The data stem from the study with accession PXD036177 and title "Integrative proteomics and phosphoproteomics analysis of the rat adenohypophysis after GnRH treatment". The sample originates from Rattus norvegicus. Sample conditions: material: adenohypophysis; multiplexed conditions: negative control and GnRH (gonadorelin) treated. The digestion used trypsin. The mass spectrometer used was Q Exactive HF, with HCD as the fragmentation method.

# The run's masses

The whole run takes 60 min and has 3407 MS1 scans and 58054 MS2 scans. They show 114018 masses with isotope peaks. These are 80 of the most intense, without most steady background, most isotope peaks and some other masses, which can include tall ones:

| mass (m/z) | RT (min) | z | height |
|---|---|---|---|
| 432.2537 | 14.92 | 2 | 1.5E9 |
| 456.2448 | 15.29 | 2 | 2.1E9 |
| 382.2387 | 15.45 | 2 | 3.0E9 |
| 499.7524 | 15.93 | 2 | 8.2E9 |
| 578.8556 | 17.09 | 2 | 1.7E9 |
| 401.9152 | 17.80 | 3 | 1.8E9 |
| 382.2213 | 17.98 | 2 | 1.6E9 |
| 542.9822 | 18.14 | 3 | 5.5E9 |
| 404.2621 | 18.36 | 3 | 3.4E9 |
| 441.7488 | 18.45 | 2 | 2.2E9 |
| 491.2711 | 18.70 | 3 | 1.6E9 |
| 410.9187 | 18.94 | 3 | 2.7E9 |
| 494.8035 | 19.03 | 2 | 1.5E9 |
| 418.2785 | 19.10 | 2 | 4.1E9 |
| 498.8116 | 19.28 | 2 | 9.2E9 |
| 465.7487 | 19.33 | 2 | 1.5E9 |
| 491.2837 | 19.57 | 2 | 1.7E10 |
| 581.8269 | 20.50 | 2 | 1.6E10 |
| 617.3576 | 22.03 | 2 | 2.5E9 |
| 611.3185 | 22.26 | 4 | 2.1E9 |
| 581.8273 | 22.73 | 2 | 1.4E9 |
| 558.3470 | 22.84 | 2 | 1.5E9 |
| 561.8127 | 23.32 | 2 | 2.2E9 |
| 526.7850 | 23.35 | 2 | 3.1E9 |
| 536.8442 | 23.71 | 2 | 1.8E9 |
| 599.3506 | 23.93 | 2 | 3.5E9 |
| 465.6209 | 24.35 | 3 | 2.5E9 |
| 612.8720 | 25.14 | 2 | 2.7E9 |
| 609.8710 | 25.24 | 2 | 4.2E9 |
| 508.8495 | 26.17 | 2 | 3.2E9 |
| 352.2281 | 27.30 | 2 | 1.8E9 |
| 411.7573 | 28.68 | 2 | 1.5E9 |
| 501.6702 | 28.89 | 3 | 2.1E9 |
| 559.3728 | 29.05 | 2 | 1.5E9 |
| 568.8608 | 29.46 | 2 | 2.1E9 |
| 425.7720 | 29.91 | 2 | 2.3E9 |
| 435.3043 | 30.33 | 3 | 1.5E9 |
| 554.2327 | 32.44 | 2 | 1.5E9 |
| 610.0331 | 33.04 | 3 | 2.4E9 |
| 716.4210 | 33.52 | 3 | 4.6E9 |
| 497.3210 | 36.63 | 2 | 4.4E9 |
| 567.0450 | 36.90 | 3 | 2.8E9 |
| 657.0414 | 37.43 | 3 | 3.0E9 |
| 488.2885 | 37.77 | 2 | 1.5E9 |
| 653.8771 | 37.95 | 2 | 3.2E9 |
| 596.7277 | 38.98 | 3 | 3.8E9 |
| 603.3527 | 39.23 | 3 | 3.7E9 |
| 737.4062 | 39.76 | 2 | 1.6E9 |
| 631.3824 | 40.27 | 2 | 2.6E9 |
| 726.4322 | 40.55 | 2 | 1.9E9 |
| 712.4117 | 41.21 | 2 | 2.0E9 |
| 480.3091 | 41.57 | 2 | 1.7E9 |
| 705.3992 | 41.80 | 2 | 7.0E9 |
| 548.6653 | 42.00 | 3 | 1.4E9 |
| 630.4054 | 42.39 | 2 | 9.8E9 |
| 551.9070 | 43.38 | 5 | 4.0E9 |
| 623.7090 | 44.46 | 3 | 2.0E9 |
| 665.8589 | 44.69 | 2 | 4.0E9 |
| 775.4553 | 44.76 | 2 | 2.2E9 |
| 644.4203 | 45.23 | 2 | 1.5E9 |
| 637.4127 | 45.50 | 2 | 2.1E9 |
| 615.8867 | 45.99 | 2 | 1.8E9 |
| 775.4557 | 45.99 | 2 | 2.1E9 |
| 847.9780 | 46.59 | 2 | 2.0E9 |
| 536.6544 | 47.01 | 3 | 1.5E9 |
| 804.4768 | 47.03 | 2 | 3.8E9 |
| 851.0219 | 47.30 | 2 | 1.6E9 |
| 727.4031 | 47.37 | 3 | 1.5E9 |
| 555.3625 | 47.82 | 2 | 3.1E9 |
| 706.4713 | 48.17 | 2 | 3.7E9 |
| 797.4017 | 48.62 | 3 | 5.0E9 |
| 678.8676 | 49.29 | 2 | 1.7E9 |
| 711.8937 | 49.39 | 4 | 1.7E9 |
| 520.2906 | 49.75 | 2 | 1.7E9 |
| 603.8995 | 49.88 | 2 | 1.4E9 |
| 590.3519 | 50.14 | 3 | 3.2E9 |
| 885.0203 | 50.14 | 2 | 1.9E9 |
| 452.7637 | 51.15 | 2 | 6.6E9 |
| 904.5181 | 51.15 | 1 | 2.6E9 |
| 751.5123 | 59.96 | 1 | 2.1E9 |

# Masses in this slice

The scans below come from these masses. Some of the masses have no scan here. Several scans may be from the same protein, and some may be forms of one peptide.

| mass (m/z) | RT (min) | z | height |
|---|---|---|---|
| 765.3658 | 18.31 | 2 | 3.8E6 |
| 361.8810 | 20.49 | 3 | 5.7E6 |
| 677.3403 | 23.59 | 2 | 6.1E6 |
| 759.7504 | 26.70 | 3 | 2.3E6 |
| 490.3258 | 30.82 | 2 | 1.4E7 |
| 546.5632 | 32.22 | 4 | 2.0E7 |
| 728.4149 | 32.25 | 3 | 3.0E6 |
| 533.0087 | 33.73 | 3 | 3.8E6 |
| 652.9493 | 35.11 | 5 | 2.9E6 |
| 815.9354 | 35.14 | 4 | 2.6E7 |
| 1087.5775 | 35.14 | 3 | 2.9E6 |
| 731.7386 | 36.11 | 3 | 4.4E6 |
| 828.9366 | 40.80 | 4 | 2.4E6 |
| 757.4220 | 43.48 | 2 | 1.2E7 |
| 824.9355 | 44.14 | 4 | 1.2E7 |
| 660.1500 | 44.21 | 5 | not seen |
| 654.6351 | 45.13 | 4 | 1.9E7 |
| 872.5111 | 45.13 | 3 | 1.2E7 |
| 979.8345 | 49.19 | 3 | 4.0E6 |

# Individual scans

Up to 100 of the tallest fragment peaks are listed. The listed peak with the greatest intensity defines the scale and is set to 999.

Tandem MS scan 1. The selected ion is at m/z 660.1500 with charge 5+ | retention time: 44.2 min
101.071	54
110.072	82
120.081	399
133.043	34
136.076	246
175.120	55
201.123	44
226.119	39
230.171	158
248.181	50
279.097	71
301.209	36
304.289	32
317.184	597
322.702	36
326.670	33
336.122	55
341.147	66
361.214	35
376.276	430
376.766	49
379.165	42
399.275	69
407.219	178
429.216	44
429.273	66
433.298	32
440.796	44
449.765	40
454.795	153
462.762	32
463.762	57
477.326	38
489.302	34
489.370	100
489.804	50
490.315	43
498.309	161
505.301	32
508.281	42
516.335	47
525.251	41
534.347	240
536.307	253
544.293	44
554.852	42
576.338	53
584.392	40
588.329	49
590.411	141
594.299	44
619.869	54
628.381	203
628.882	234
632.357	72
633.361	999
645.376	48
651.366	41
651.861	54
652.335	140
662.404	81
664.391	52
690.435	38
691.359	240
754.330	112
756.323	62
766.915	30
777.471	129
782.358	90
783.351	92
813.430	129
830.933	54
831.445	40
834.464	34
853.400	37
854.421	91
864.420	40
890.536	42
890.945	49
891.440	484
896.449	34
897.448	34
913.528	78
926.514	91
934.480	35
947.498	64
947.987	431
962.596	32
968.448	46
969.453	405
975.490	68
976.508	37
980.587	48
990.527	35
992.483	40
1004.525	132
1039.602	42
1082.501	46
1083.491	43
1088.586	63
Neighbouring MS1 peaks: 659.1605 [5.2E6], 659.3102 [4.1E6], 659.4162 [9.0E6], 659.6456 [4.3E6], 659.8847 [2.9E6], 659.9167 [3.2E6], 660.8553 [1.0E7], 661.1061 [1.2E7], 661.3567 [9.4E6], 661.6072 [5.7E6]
Peak labels: 376.276 [y1], 830.933 [y11²⁺], 462.762 [b7²⁺], 544.293 [b8²⁺], 947.987 [b16²⁺], 110.072 [imm(H)], 136.076 [imm(Y)], 230.171 [tag ion]
Hits: {"[TMT6plex]-SNASHVVYPAPGNLEEEEWVRPVMK[TMT6plex]": "60%", "other": "40%"}

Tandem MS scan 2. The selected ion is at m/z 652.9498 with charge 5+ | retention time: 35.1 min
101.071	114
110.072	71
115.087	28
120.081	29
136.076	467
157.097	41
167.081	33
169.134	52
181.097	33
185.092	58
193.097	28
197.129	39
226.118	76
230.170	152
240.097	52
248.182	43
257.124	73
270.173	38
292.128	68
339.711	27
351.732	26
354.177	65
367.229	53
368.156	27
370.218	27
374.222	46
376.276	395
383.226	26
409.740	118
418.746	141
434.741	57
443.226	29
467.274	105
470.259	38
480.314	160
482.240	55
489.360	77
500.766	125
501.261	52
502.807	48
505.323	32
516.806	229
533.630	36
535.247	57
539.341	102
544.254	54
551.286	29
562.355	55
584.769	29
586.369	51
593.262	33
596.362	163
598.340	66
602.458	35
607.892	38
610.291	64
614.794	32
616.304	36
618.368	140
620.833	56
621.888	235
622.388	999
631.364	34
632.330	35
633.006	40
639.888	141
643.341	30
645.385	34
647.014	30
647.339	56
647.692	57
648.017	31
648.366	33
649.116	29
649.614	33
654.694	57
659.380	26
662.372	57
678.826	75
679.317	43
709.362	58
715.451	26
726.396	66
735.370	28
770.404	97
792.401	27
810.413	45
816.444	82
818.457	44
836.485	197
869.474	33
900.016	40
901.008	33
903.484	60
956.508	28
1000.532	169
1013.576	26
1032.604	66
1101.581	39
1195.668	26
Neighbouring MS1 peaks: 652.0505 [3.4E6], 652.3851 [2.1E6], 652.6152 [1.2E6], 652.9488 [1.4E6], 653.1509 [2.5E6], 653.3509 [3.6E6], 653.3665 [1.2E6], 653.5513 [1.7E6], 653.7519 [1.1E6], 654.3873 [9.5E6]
Peak labels: 376.276 [y1], 539.341 [y2], 270.173 [y2²⁺], 596.362 [y3], 816.444 [y5], 903.484 [y6], 1000.532 [y7], 500.766 [y7²⁺], 1101.581 [y8], 551.286 [y8²⁺], 367.229 [b1], 480.314 [b2], 339.711 [b4²⁺], 383.226 [b5²⁺], 836.485 [b6], 418.746 [b6²⁺], 467.274 [b7²⁺], 1032.604 [b8], 516.806 [b8²⁺], 1195.668 [b9], 598.340 [b9²⁺], 662.372 [b10²⁺], 726.396 [b11²⁺], 374.222 [b5-H2O²⁺], 409.740 [b6-H2O²⁺], 157.097 [int PS-CO], 167.081 [int PS-H2O], 169.134 [int PV-CO], 185.092 [int PS], 197.129 [int PV], 226.118 [int QP], 257.124 [int QQ], 292.128 [int YQ], 354.177 [int QQP], 482.240 [int QQPQ], 610.291 [int PQQQQ], 709.362 [int PQQQQV], 101.071 [imm(Q)], 110.072 [imm(H)], 136.076 [imm(Y)], 230.170 [tag ion]
Hits: {"[TMT6plex]-HIPTSAPVYQQPQQQQVTPSYGGYK[TMT6plex]": "99%"}

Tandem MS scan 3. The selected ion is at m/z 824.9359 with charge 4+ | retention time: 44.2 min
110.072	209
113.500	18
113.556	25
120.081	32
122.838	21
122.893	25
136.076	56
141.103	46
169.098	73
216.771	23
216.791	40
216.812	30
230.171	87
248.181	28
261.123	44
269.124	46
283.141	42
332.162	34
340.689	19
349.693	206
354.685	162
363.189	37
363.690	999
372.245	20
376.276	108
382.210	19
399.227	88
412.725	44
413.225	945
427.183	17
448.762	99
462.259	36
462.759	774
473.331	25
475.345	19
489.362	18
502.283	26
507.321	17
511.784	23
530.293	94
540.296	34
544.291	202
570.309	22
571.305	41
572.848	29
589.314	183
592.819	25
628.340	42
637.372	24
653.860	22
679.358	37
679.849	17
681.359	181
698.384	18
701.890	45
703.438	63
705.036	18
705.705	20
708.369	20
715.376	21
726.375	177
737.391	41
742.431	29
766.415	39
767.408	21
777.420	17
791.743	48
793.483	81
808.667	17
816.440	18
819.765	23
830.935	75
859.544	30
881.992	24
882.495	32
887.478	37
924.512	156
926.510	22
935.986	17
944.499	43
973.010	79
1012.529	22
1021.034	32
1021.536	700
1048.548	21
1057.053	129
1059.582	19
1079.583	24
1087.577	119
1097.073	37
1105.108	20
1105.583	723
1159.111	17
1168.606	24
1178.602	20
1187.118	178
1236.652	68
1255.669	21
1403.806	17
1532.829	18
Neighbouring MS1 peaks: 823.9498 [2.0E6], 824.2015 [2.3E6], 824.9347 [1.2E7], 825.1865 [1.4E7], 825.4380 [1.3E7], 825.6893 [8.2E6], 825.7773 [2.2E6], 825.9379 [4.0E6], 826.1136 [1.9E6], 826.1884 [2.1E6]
Peak labels: 376.276 [y1], 507.321 [y2], 703.438 [y4], 859.544 [y5], 572.848 [y7²⁺], 637.372 [y8²⁺], 701.890 [y9²⁺], 766.415 [y10²⁺], 830.935 [y11²⁺], 887.478 [y12²⁺], 944.499 [y13²⁺], 973.010 [y14²⁺], 1021.536 [y15²⁺], 681.359 [y15³⁺], 1057.053 [y16²⁺], 705.036 [y16³⁺], 1105.583 [y17²⁺], 737.391 [y17³⁺], 1187.118 [y18²⁺], 791.743 [y18³⁺], 1236.652 [y19²⁺], 502.283 [b3], 589.314 [b4], 726.375 [b5], 363.690 [b5²⁺], 413.225 [b6²⁺], 924.512 [b7], 462.759 [b7²⁺], 1087.577 [b8], 544.291 [b8²⁺], 592.819 [b9²⁺], 1255.669 [b10], 628.340 [b10²⁺], 935.986 [y13-NH3²⁺], 1012.529 [y15-H2O²⁺], 1048.548 [y16-NH3²⁺], 1097.073 [y17-NH3²⁺], 1178.602 [y18-NH3²⁺], 571.305 [b4-H2O], 708.369 [b5-H2O], 354.685 [b5-H2O²⁺], 698.384 [a5], 1059.582 [a8], 141.103 [int PA-CO], 169.098 [int PA], 261.123 [int YP], 269.124 [int PGN], 332.162 [int YPA], 382.210 [int PGNL], 110.072 [imm(H)], 136.076 [imm(Y)], 230.171 [tag ion]
Hits: {"[TMT6plex]-SNASHVVYPAPGNLEEEEWVRPVMK[TMT6plex]": "99%"}

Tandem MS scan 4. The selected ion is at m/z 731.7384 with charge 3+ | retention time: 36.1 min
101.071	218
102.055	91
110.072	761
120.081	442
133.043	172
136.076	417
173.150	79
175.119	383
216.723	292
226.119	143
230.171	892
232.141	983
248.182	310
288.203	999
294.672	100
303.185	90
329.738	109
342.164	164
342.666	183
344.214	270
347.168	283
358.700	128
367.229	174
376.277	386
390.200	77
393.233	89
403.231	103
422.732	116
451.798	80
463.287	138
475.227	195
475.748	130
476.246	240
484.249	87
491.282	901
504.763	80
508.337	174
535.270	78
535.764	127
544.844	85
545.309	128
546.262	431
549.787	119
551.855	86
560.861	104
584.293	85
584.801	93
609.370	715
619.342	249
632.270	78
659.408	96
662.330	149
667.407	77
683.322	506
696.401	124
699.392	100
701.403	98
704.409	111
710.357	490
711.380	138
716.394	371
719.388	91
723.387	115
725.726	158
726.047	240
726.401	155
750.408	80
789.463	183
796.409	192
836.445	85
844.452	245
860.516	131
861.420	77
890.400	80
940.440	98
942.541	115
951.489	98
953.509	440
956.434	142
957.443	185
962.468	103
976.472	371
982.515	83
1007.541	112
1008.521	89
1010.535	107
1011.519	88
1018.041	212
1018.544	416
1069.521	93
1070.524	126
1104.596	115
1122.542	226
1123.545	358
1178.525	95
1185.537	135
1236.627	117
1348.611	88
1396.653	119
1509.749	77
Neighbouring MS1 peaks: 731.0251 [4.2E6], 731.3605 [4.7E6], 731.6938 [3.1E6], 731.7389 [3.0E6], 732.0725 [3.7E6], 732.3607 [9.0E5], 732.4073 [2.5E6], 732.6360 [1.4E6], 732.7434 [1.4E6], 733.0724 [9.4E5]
Peak labels: 175.119 [y1], 288.203 [y2], 403.231 [y3], 976.472 [y9], 1178.525 [y11], 329.738 [b2²⁺], 451.798 [b4²⁺], 508.337 [b5²⁺], 551.855 [b6²⁺], 609.370 [b7²⁺], 696.401 [b9²⁺], 953.509 [b14²⁺], 725.726 [precursor-H2O³⁺], 101.071 [imm(Q)], 120.081 [imm(F)], 230.171 [tag ion]
Hits: {"[TMT6plex]-AK[TMT6plex]PFLSN[Deamidated]SSVGQDDIR": "99%"}

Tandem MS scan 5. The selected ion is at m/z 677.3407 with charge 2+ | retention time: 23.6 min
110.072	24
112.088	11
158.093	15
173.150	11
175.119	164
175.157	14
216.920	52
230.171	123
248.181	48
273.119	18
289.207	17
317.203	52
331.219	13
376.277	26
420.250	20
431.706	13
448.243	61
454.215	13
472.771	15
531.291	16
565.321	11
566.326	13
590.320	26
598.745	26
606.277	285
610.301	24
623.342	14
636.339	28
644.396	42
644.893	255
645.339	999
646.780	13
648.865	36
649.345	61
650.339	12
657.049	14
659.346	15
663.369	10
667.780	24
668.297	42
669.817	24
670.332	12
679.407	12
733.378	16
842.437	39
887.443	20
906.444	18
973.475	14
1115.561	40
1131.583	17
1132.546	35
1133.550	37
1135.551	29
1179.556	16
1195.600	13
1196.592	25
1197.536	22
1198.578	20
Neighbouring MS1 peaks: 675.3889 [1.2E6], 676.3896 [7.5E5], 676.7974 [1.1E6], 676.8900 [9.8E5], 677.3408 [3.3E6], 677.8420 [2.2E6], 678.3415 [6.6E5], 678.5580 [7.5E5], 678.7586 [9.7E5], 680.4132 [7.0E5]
Peak labels: 175.119 [y1], 906.444 [y8], 317.203 [b1], 448.243 [b2], 733.378 [b5], 1179.556 [b9], 158.093 [y1-NH3], 273.119 [y2-NH3], 842.437 [y8-CH4SO], 973.475 [y9-CH4SO], 1115.561 [b9-CH4SO], 289.207 [a1], 420.250 [a2], 645.339 [precursor-CH4SO²⁺], 112.088 [imm(R-NH3)], 230.171 [tag ion]
Hits: {"[TMT6plex]-SMPTSM[Oxidation]ALDR": "90%"}

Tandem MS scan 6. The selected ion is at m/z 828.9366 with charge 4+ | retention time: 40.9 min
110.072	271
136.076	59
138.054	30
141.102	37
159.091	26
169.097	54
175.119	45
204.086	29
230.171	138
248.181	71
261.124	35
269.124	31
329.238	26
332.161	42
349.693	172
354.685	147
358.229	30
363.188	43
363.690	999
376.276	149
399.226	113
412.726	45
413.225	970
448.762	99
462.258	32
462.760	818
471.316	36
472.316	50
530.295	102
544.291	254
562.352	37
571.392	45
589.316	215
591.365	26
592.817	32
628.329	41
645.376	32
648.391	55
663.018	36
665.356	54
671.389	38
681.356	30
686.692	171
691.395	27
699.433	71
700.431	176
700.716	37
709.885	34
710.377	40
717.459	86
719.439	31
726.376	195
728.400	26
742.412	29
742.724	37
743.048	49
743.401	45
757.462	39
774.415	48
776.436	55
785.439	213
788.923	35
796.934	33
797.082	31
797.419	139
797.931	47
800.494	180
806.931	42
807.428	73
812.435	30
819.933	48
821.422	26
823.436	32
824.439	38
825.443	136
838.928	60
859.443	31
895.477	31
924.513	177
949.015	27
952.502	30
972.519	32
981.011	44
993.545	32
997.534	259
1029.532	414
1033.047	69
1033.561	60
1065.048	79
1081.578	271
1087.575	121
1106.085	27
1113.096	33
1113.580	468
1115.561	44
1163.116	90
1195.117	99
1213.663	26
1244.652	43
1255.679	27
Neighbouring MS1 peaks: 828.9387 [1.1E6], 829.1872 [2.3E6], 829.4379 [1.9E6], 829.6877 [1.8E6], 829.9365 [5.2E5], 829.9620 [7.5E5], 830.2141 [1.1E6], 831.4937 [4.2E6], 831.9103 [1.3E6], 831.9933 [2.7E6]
Against scan 3, the neutral mass is about 16.00 Da heavier. The peaks in common include scan 3's b7, b7²⁺, b8, b8²⁺, b9²⁺, b10, b10²⁺ and y1. Moved by the same mass, divided by the ion's charge: scan 3's y4 to 719.439, y8²⁺ to 645.376, y9²⁺ to 709.885, y10²⁺ to 774.415, y11²⁺ to 838.928.
Peak labels: 376.276 [y1], 719.439 [y4], 645.376 [y8²⁺], 709.885 [y9²⁺], 774.415 [y10²⁺], 838.928 [y11²⁺], 895.477 [y12²⁺], 952.502 [y13²⁺], 981.011 [y14²⁺], 1029.532 [y15²⁺], 686.692 [y15³⁺], 1065.048 [y16²⁺], 710.377 [y16³⁺], 1113.580 [y17²⁺], 742.724 [y17³⁺], 1195.117 [y18²⁺], 797.082 [y18³⁺], 1244.652 [y19²⁺], 589.316 [b4], 726.376 [b5], 363.690 [b5²⁺], 825.443 [b6], 413.225 [b6²⁺], 924.513 [b7], 462.760 [b7²⁺], 1087.575 [b8], 544.291 [b8²⁺], 592.817 [b9²⁺], 1255.679 [b10], 628.329 [b10²⁺], 742.412 [y10-CH4SO²⁺], 806.931 [y11-CH4SO²⁺], 997.534 [y15-CH4SO²⁺], 1033.047 [y16-CH4SO²⁺], 1081.578 [y17-CH4SO²⁺], 1163.116 [y18-CH4SO²⁺], 354.685 [b5-H2O²⁺], 807.428 [b6-H2O], 824.439 [precursor-H2O⁴⁺], 141.102 [int PA-CO], 169.097 [int PA], 261.124 [int YP], 269.124 [int PGN], 332.161 [int YPA], 110.072 [imm(H)], 136.076 [imm(Y)], 159.091 [imm(W)], 230.171 [tag ion]
Hits: {"[TMT6plex]-SNASHVVYPAPGNLEEEEWVRPVM[Oxidation]K[TMT6plex]": "99%"}

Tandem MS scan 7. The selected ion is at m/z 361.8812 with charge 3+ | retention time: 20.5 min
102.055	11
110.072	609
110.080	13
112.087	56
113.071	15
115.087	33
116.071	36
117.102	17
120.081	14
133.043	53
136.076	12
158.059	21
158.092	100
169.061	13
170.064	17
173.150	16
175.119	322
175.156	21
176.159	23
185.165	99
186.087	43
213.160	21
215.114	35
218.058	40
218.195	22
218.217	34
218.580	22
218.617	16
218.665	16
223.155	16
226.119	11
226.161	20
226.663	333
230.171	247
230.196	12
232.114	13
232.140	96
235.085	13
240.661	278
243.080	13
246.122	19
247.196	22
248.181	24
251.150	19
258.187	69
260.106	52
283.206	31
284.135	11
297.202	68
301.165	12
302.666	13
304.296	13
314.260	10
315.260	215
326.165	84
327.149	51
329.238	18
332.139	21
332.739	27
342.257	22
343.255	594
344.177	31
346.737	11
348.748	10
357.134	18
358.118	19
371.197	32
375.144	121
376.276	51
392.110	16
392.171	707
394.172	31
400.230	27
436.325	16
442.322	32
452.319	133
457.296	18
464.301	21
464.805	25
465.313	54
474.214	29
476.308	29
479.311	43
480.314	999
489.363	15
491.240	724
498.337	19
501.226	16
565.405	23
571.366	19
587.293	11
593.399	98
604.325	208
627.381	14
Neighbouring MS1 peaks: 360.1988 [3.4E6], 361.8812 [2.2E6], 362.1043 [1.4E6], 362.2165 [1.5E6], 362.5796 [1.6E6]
Peak labels: 175.119 [y1], 232.140 [y2], 392.171 [y3], 491.240 [y4], 246.122 [y4²⁺], 604.325 [y5], 302.666 [y5²⁺], 371.197 [y6²⁺], 343.255 [b1], 480.314 [b2], 240.661 [b2²⁺], 593.399 [b3], 297.202 [b3²⁺], 346.737 [b4²⁺], 158.092 [y1-NH3], 215.114 [y2-NH3], 375.144 [y3-NH3], 474.214 [y4-NH3], 587.293 [y5-NH3], 315.260 [a1], 452.319 [a2], 565.405 [a3], 185.165 [int LV-CO], 213.160 [int LV], 218.058 [int C[Carbamidomethyl]G], 223.155 [int HL-CO], 232.114 [int VC[Carbamidomethyl]-CO], 251.150 [int HL], 260.106 [int VC[Carbamidomethyl]], 110.072 [imm(H)], 112.087 [imm(R-NH3)], 133.043 [imm(C(cam))], 230.171 [tag ion]
Hits: {"[TMT6plex]-IHLVC[Carbamidomethyl]GR": "99%"}

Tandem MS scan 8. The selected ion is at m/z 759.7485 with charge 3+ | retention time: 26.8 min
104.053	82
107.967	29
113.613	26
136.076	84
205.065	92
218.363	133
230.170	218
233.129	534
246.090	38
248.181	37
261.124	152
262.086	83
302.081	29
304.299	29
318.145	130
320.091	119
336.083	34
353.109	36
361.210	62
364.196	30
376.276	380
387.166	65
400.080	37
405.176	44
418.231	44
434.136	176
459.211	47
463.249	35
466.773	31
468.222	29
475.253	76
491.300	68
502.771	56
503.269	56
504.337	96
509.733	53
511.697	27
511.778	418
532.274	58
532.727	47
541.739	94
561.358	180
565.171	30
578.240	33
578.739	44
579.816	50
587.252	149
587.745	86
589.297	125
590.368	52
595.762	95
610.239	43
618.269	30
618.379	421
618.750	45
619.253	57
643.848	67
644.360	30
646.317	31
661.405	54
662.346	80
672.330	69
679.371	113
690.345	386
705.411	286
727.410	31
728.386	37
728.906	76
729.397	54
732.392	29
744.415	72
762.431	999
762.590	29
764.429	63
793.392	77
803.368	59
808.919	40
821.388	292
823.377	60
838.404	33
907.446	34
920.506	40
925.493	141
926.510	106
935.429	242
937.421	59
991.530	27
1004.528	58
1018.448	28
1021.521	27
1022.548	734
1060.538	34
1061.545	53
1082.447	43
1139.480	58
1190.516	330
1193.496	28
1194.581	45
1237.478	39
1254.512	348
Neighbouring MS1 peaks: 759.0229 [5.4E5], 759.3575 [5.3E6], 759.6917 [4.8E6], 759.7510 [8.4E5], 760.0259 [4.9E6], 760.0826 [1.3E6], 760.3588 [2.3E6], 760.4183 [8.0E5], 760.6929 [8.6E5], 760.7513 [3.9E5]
Peak labels: 376.276 [y1], 491.300 [y2], 590.368 [y3], 661.405 [y4], 920.506 [y6], 991.530 [y7], 466.773 [b4²⁺], 579.816 [b6²⁺], 643.848 [b8²⁺], 679.371 [b9²⁺], 728.906 [b10²⁺], 808.919 [b11²⁺], 230.170 [tag ion]
Hits: {"[TMT6plex]-AK[TMT6plex]NC[Carbamidomethyl]PEGAAVC[Carbamidomethyl]AVDK[TMT6plex]": "90%"}
Probable second peptide in the scan: [TMT6plex]-MGGGGTMNM[Oxidation]GDPYGSGGQK[TMT6plex]/3 at m/z 759.36, with 418.231 [b2], 475.253 [b3], 504.337 [y2], 532.274 [b4], 561.358 [y3], 589.297 [b5], 618.379 [y4], 690.345 [b6], 705.411 [y5], 762.431 [y6], 821.388 [b7], 925.493 [y7], 935.429 [b8], 1022.548 [y8], 1139.480 [b10], 1254.512 [b11]

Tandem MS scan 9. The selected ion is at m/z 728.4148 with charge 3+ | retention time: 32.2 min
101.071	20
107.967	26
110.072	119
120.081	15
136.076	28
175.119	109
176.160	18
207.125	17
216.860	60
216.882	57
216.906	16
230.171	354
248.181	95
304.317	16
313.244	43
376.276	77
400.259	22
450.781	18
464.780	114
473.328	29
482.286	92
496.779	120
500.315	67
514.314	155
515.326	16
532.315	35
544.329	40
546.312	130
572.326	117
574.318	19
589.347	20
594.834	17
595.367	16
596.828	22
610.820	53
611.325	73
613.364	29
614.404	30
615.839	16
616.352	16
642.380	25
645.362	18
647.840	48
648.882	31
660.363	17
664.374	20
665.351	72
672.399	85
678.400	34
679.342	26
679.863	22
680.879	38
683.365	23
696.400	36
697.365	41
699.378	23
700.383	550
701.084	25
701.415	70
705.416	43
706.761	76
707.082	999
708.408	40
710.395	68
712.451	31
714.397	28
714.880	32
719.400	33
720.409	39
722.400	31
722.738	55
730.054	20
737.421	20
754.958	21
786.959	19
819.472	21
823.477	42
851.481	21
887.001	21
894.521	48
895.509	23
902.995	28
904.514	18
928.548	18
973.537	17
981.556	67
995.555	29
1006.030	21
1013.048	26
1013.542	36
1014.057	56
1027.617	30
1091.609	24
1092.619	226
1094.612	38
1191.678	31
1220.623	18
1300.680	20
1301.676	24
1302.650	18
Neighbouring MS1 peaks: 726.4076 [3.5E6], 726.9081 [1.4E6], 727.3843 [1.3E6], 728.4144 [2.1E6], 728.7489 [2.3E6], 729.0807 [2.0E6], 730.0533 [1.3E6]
Peak labels: 175.119 [y1], 482.286 [y4], 611.325 [y5], 710.395 [y6], 823.477 [y7], 894.521 [y8], 995.555 [y9], 1092.619 [y10], 1191.678 [y11], 496.779 [b4²⁺], 1091.609 [b5], 546.312 [b5²⁺], 594.834 [b6²⁺], 645.362 [b7²⁺], 680.879 [b8²⁺], 737.421 [b9²⁺], 786.959 [b10²⁺], 851.481 [b11²⁺], 887.001 [b12²⁺], 895.509 [y14-NH3²⁺], 928.548 [b4-CH4SO], 1027.617 [b5-CH4SO], 707.082 [precursor-CH4SO³⁺], 722.400 [precursor-H2O³⁺], 722.738 [precursor-NH3³⁺], 616.352 [int K[TMT6plex]EE], 110.072 [imm(H)], 230.171 [tag ion]
Hits: {"[TMT6plex]-M[Oxidation]K[TMT6plex]EEVPTALVEAHVR": "99%"}

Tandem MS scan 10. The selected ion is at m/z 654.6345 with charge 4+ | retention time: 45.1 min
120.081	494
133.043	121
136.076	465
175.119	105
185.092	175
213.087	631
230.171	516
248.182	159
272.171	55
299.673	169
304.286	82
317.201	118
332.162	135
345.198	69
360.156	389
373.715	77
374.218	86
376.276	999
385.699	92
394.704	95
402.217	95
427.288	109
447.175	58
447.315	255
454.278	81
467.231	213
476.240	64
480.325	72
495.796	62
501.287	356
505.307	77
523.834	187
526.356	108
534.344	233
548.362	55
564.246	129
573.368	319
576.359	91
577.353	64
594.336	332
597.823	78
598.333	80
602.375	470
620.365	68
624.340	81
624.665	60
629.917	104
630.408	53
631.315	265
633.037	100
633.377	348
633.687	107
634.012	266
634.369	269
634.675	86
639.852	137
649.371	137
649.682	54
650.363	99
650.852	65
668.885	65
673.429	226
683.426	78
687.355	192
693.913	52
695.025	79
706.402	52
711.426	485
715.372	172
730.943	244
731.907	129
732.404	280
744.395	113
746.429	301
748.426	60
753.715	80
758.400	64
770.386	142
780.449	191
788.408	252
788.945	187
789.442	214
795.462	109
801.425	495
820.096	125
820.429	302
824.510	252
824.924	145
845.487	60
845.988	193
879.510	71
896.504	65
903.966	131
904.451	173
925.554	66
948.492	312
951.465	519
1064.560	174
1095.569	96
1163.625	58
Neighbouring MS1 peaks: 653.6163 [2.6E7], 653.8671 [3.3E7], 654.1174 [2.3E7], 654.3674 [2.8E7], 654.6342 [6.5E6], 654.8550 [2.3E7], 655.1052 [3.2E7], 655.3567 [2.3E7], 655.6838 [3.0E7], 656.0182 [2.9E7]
Peak labels: 376.276 [y1], 602.375 [y3], 480.325 [y4²⁺], 523.834 [y5²⁺], 573.368 [y6²⁺], 629.917 [y7²⁺], 673.429 [y8²⁺], 730.943 [y9²⁺], 795.462 [y10²⁺], 845.988 [y11²⁺], 896.504 [y12²⁺], 402.217 [b2], 501.287 [b3], 598.333 [b4], 711.426 [b5], 824.510 [b6], 925.554 [b7], 374.218 [a2], 683.426 [a5], 447.175 [int TTED], 230.171 [tag ion]
Hits: {"[TMT6plex]-GDVPILTTEDSIVSK[TMT6plex]PEK[TMT6plex]": "99%"}

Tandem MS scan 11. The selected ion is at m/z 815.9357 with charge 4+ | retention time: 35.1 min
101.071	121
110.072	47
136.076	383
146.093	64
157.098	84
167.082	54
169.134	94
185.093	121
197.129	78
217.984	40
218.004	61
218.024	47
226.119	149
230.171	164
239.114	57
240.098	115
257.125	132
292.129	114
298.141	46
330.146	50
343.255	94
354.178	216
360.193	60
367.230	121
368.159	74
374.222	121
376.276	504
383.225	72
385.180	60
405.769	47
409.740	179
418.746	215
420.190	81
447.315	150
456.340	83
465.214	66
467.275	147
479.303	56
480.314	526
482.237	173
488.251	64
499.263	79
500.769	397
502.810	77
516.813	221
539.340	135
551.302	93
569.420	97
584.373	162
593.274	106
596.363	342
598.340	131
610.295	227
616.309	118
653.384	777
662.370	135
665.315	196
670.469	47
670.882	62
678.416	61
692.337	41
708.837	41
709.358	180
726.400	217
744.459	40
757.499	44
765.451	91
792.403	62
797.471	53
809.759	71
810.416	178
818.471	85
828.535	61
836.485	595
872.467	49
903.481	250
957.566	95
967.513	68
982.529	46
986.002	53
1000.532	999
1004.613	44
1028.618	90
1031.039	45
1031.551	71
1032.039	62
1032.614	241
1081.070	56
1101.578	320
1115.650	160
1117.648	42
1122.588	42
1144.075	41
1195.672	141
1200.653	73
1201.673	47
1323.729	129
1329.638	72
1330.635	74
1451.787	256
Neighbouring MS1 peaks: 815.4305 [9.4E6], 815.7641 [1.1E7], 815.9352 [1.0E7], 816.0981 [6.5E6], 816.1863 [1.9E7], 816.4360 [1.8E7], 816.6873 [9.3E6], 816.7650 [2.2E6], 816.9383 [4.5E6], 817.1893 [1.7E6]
Same neutral mass as scan 2, at another charge and at about the same time. The peaks in common include that scan's b11²⁺, y1, y2, y3, y6, y7, y7²⁺ and y8.
Peak labels: 376.276 [y1], 539.340 [y2], 596.363 [y3], 653.384 [y4], 903.481 [y6], 1000.532 [y7], 500.769 [y7²⁺], 1101.578 [y8], 1200.653 [y9], 367.230 [b1], 480.314 [b2], 678.416 [b4], 765.451 [b5], 383.225 [b5²⁺], 836.485 [b6], 418.746 [b6²⁺], 467.275 [b7²⁺], 1032.614 [b8], 516.813 [b8²⁺], 1195.672 [b9], 598.340 [b9²⁺], 1323.729 [b10], 662.370 [b10²⁺], 1451.787 [b11], 726.400 [b11²⁺], 1031.039 [b16²⁺], 982.529 [y7-H2O], 374.222 [b5-H2O²⁺], 818.471 [b6-H2O], 409.740 [b6-H2O²⁺], 1122.588 [b18-NH3²⁺], 1004.613 [a8], 157.098 [int PS-CO], 167.082 [int PS-H2O], 169.134 [int PV-CO], 185.093 [int PS], 197.129 [int PV], 226.119 [int QP], 257.125 [int QQ], 292.129 [int YQ], 354.178 [int QQP], 360.193 [int PVY], 420.190 [int YQQ], 482.237 [int QQPQ], 488.251 [int PVYQ], 610.295 [int PQQQQ], 616.309 [int PVYQQ], 101.071 [imm(Q)], 110.072 [imm(H)], 136.076 [imm(Y)], 230.171 [tag ion]
Hits: {"[TMT6plex]-HIPTSAPVYQQPQQQQVTPSYGGYK[TMT6plex]": "99%"}

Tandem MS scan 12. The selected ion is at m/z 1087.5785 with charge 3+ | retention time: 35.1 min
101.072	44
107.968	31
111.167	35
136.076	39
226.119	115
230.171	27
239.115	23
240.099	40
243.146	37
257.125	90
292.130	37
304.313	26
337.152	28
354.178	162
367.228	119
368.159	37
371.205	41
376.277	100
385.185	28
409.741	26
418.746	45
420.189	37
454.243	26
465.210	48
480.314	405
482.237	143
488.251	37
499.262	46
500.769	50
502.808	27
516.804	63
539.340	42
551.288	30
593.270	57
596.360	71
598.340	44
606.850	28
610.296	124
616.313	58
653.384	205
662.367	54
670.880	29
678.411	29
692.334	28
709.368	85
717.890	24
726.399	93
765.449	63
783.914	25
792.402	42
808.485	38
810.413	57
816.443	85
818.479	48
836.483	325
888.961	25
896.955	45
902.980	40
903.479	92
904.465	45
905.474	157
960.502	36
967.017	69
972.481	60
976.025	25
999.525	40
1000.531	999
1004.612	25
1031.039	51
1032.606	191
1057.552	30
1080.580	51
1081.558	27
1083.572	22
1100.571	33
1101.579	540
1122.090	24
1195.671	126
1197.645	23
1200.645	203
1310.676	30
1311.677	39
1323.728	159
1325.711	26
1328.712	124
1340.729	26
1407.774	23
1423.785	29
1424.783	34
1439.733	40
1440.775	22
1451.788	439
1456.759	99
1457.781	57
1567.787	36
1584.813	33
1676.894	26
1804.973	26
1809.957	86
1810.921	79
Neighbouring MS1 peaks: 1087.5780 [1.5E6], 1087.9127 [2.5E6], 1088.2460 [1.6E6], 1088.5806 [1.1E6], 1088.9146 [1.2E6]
Same neutral mass as scan 11, in a different charge state and at about the same time. Recurring here: that scan's y2, y3, y4, y6, y7, y7²⁺, y8 and y9.
Peak labels: 376.277 [y1], 539.340 [y2], 596.360 [y3], 653.384 [y4], 816.443 [y5], 903.479 [y6], 1000.531 [y7], 500.769 [y7²⁺], 1101.579 [y8], 551.288 [y8²⁺], 1200.645 [y9], 1328.712 [y10], 1456.759 [y11], 1584.813 [y12], 1809.957 [y14], 905.474 [y14²⁺], 367.228 [b1], 480.314 [b2], 678.411 [b4], 765.449 [b5], 836.483 [b6], 418.746 [b6²⁺], 1032.606 [b8], 516.804 [b8²⁺], 1195.671 [b9], 598.340 [b9²⁺], 1323.728 [b10], 662.367 [b10²⁺], 1451.788 [b11], 726.399 [b11²⁺], 1676.894 [b13], 1804.973 [b14], 902.980 [b14²⁺], 967.017 [b15²⁺], 1031.039 [b16²⁺], 1080.580 [b17²⁺], 1083.572 [y8-H2O], 1310.676 [y10-H2O], 1311.677 [y10-NH3], 1439.733 [y11-NH3], 1567.787 [y12-NH3], 783.914 [y12-H2O²⁺], 896.955 [y14-NH3²⁺], 960.502 [y15-H2O²⁺], 818.479 [b6-H2O], 409.741 [b6-H2O²⁺], 717.890 [b11-NH3²⁺], 1122.090 [b18-H2O²⁺], 808.485 [a6], 1004.612 [a8], 1423.785 [a11], 1081.558 [precursor-H2O³⁺], 226.119 [int QP], 257.125 [int QQ], 292.130 [int YQ], 354.178 [int QQP], 385.185 [int QQQ], 420.189 [int YQQ], 482.237 [int QQPQ], 488.251 [int PVYQ], 610.296 [int PQQQQ], 616.313 [int PVYQQ], 709.368 [int PQQQQV], 101.072 [imm(Q)], 136.076 [imm(Y)], 230.171 [tag ion], 1424.783 [a11 13C]
Hits: {"[TMT6plex]-HIPTSAPVYQQPQQQQVTPSYGGYK[TMT6plex]": "99%"}

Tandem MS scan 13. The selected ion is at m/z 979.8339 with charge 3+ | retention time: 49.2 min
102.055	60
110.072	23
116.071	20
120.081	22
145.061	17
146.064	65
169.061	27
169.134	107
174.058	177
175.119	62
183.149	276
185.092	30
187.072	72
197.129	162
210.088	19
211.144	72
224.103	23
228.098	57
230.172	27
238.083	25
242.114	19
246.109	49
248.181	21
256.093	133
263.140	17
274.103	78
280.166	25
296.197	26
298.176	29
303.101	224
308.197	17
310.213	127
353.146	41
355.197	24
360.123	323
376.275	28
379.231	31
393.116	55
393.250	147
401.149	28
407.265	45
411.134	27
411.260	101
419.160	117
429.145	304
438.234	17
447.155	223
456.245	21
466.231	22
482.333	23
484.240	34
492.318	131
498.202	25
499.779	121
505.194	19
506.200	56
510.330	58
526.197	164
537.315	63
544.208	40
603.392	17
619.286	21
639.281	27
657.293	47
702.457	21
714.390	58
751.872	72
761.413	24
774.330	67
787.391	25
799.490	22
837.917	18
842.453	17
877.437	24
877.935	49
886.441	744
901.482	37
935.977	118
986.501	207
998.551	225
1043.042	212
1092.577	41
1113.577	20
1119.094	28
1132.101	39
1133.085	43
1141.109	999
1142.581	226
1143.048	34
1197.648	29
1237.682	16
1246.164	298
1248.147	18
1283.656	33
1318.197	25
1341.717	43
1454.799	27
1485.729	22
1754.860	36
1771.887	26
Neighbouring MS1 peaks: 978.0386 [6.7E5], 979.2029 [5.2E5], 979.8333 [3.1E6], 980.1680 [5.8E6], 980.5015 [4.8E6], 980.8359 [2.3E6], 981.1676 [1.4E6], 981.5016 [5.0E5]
Peak labels: 175.119 [y1], 714.390 [y8], 998.551 [y10], 499.779 [y10²⁺], 1113.577 [y11], 751.872 [y14²⁺], 787.391 [y15²⁺], 837.917 [y16²⁺], 1771.887 [y17], 886.441 [y17²⁺], 935.977 [y18²⁺], 986.501 [y19²⁺], 1043.042 [y20²⁺], 1092.577 [y21²⁺], 1141.109 [y22²⁺], 1197.648 [y23²⁺], 1246.164 [y24²⁺], 1318.197 [y26²⁺], 174.058 [b1], 303.101 [b2], 360.123 [b3], 447.155 [b4], 544.208 [b5], 657.293 [b6], 1754.860 [y17-NH3], 877.437 [y17-H2O²⁺], 877.935 [y17-NH3²⁺], 1132.101 [y22-H2O²⁺], 429.145 [b4-H2O], 526.197 [b5-H2O], 639.281 [b6-H2O], 146.064 [a1], 419.160 [a4], 145.061 [int GS], 169.061 [int EG-H2O], 169.134 [int PV-CO], 183.149 [int PI-CO], 185.092 [int SP], 187.072 [int EG], 197.129 [int PV], 211.144 [int PI], 224.103 [int GSP-H2O], 242.114 [int GSP], 256.093 [int EGS-H2O], 274.103 [int EGS], 280.166 [int SPI-H2O], 298.176 [int SPI], 308.197 [int PIP], 310.213 [int IPV], 355.197 [int GSPI], 407.265 [int PIPV], 411.260 [int PVLT], 505.194 [int PYED], 510.330 [int PVLTV], 102.055 [imm(E)]
Hits: {"[Acetyl]-MEGSPIPVLTVPTAPYEDQRPTGGGGLR": "99%"}

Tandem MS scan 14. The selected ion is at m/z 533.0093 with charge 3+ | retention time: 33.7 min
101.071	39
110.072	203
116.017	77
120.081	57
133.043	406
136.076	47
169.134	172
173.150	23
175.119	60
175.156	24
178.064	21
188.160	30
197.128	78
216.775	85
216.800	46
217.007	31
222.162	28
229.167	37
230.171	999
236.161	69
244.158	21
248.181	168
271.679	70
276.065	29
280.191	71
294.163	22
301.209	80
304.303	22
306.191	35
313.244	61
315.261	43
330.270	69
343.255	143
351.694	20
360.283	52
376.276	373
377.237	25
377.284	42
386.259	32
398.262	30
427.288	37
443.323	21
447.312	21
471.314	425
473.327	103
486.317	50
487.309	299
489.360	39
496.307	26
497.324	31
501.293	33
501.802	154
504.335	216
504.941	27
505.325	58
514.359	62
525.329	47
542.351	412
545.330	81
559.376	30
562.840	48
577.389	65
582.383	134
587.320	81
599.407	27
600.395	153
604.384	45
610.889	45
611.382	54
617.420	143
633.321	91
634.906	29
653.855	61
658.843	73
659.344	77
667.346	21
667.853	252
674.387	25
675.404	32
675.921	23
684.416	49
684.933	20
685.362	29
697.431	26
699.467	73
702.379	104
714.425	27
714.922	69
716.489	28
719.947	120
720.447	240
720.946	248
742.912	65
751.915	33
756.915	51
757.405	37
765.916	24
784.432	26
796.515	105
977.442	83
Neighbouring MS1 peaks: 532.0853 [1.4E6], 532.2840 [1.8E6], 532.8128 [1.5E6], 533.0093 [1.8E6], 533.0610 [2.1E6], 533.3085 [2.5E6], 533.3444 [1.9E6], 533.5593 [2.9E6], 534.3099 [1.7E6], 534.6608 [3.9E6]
Peak labels: 376.276 [y1], 473.327 [y2], 497.324 [y4²⁺], 582.383 [y6²⁺], 610.889 [y7²⁺], 377.237 [b1], 562.840 [b6²⁺], 611.382 [b7²⁺], 120.081 [imm(F)], 136.076 [imm(Y)], 230.171 [tag ion]
Hits: {"[TMT6plex]-FGAVYK[TMT6plex]PK[TMT6plex]": "60%", "other": "40%"}

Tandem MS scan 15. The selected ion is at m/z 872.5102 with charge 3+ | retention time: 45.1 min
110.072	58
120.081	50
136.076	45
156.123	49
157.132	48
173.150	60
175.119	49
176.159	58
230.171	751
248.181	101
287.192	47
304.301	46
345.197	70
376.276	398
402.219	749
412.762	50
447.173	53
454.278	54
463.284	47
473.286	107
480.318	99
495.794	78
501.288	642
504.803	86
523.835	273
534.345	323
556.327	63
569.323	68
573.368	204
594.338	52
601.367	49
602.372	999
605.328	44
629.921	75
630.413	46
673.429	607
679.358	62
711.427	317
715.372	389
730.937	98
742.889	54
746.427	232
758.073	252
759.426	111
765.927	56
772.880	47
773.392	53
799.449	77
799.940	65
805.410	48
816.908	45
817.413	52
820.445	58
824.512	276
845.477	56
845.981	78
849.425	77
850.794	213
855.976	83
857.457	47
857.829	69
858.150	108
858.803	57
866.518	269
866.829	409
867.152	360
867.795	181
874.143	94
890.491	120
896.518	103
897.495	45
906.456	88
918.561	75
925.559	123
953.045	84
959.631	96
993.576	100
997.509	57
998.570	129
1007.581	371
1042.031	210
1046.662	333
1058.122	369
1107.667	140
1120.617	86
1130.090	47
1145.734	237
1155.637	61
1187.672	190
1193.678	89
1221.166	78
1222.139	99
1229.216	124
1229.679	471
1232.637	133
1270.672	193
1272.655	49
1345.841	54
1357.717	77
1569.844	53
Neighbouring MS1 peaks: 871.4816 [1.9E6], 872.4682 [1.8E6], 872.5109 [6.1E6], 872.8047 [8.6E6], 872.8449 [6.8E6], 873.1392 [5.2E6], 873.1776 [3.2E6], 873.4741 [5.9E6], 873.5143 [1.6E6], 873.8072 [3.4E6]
Same neutral mass as scan 10, at another charge and at about the same time. Shared peaks include that scan's y4²⁺, y5²⁺, y6²⁺, y7²⁺, y8²⁺, y9²⁺, y11²⁺ and y12²⁺.
Peak labels: 376.276 [y1], 602.372 [y3], 959.631 [y4], 480.318 [y4²⁺], 1046.662 [y5], 523.835 [y5²⁺], 1145.734 [y6], 573.368 [y6²⁺], 629.921 [y7²⁺], 1345.841 [y8], 673.429 [y8²⁺], 730.937 [y9²⁺], 845.981 [y11²⁺], 896.518 [y12²⁺], 953.045 [y13²⁺], 1058.122 [y15²⁺], 1107.667 [y16²⁺], 287.192 [b1], 402.219 [b2], 501.288 [b3], 711.427 [b5], 824.512 [b6], 925.559 [b7], 1155.637 [b9], 1270.672 [b10], 1357.717 [b11], 1569.844 [b13], 1007.581 [b15²⁺], 1120.617 [b17²⁺], 998.570 [b15-H2O²⁺], 473.286 [a3], 866.518 [precursor-H2O³⁺], 866.829 [precursor-NH3³⁺], 447.173 [int TTED], 230.171 [tag ion]
Hits: {"[TMT6plex]-GDVPILTTEDSIVSK[TMT6plex]PEK[TMT6plex]": "99%"}

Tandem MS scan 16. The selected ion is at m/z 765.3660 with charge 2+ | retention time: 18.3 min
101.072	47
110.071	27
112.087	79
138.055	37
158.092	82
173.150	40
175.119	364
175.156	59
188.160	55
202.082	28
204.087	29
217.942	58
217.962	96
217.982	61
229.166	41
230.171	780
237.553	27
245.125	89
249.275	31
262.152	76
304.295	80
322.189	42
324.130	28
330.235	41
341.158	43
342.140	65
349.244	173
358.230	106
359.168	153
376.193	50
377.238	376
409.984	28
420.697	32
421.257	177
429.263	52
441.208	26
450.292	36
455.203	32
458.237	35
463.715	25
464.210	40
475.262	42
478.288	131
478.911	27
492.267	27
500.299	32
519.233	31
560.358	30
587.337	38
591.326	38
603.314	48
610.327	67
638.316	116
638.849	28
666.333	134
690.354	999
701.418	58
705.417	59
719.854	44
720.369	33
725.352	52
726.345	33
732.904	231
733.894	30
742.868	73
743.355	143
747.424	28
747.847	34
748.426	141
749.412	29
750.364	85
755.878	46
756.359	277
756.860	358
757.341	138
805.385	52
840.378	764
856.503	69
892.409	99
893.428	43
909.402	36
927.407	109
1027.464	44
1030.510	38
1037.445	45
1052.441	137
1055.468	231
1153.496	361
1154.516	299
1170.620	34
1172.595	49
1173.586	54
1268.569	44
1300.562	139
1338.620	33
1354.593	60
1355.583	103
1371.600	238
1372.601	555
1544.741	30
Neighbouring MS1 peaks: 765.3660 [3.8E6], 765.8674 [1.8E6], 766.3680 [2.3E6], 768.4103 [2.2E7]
Peak labels: 175.119 [y1], 262.152 [y2], 376.193 [y3], 475.262 [y4], 603.314 [y5], 690.354 [y6], 805.385 [y7], 892.409 [y8], 1052.441 [y9], 1153.496 [y10], 377.238 [b1], 478.288 [b2], 638.316 [b3], 725.352 [b4], 840.378 [b5], 927.407 [b6], 1055.468 [b7], 1154.516 [b8], 1268.569 [b9], 1355.583 [b10], 158.092 [y1-NH3], 245.125 [y2-NH3], 359.168 [y3-NH3], 458.237 [y4-NH3], 909.402 [b6-H2O], 1037.445 [b7-H2O], 349.244 [a1], 450.292 [a2], 610.327 [a3], 1027.464 [a7], 756.359 [precursor-H2O²⁺], 756.860 [precursor-NH3²⁺], 202.082 [int NS], 101.072 [imm(Q)], 112.087 [imm(R-NH3)], 230.171 [tag ion]
Hits: {"[TMT6plex]-FTC[Carbamidomethyl]SDSQVNSR": "99%"}

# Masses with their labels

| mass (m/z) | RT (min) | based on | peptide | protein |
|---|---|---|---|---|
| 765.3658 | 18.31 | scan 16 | [TMT6plex]-FTC[Carbamidomethyl]SDSQVNSR | Igf2r |
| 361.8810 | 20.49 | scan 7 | [TMT6plex]-IHLVC[Carbamidomethyl]GR | Igf2r |
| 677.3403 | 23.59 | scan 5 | [TMT6plex]-SMPTSM[Oxidation]ALDR | Pgm5 |
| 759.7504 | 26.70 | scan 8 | [TMT6plex]-AK[TMT6plex]NC[Carbamidomethyl]PEGAAVC[Carbamidomethyl]AVDK[TMT6plex] | Igf2r |
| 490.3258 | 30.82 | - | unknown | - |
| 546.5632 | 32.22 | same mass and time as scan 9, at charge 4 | [TMT6plex]-M[Oxidation]K[TMT6plex]EEVPTALVEAHVR | Smarcc2 |
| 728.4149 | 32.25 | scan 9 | [TMT6plex]-M[Oxidation]K[TMT6plex]EEVPTALVEAHVR | Smarcc2 |
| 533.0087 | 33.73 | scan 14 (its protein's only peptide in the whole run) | [TMT6plex]-FGAVYK[TMT6plex]PK[TMT6plex] (uncertain) | Setd2, if the peptide is right (rests on one peptide) |
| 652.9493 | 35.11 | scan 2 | [TMT6plex]-HIPTSAPVYQQPQQQQVTPSYGGYK[TMT6plex] | Lasp1 |
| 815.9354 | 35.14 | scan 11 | [TMT6plex]-HIPTSAPVYQQPQQQQVTPSYGGYK[TMT6plex] | Lasp1 |
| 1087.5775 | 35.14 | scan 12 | [TMT6plex]-HIPTSAPVYQQPQQQQVTPSYGGYK[TMT6plex] | Lasp1 |
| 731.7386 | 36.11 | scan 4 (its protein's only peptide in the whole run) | [TMT6plex]-AK[TMT6plex]PFLSN[Deamidated]SSVGQDDIR | Sh3pxd2b (rests on one peptide) |
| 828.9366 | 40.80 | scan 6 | [TMT6plex]-SNASHVVYPAPGNLEEEEWVRPVM[Oxidation]K[TMT6plex] | Smarcc2 |
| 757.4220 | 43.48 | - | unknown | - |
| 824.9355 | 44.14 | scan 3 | [TMT6plex]-SNASHVVYPAPGNLEEEEWVRPVMK[TMT6plex] | Smarcc2 |
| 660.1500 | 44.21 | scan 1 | [TMT6plex]-SNASHVVYPAPGNLEEEEWVRPVMK[TMT6plex] (uncertain) | Smarcc2, if the peptide is right |
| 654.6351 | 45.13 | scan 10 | [TMT6plex]-GDVPILTTEDSIVSK[TMT6plex]PEK[TMT6plex] | Mtx3 |
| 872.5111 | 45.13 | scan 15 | [TMT6plex]-GDVPILTTEDSIVSK[TMT6plex]PEK[TMT6plex] | Mtx3 |
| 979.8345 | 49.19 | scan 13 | [Acetyl]-MEGSPIPVLTVPTAPYEDQRPTGGGGLR | Pgm5 |

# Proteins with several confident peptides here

- Scans 3, 6 and 9: 2 peptides of SWI/SNF related, matrix associated, actin dependent regulator of chromatin, subfamily c, member 2 (Smarcc2, D4A510). These scans cover residues 172-196 and 734-748 of its 1247 residues. Scan 1 may belong here too.
- Scans 5 and 13: 2 peptides of Phosphoglucomutase-like protein 5 (Pgm5, D3ZVR9). These scans cover residues 1-28 and 339-348 of its 567 residues.
- Scans 7, 8 and 16: 3 peptides of Cation-independent mannose-6-phosphate receptor (Igf2r, G3V824). These scans cover residues 521-535, 881-887 and 1465-1475 of its 2481 residues.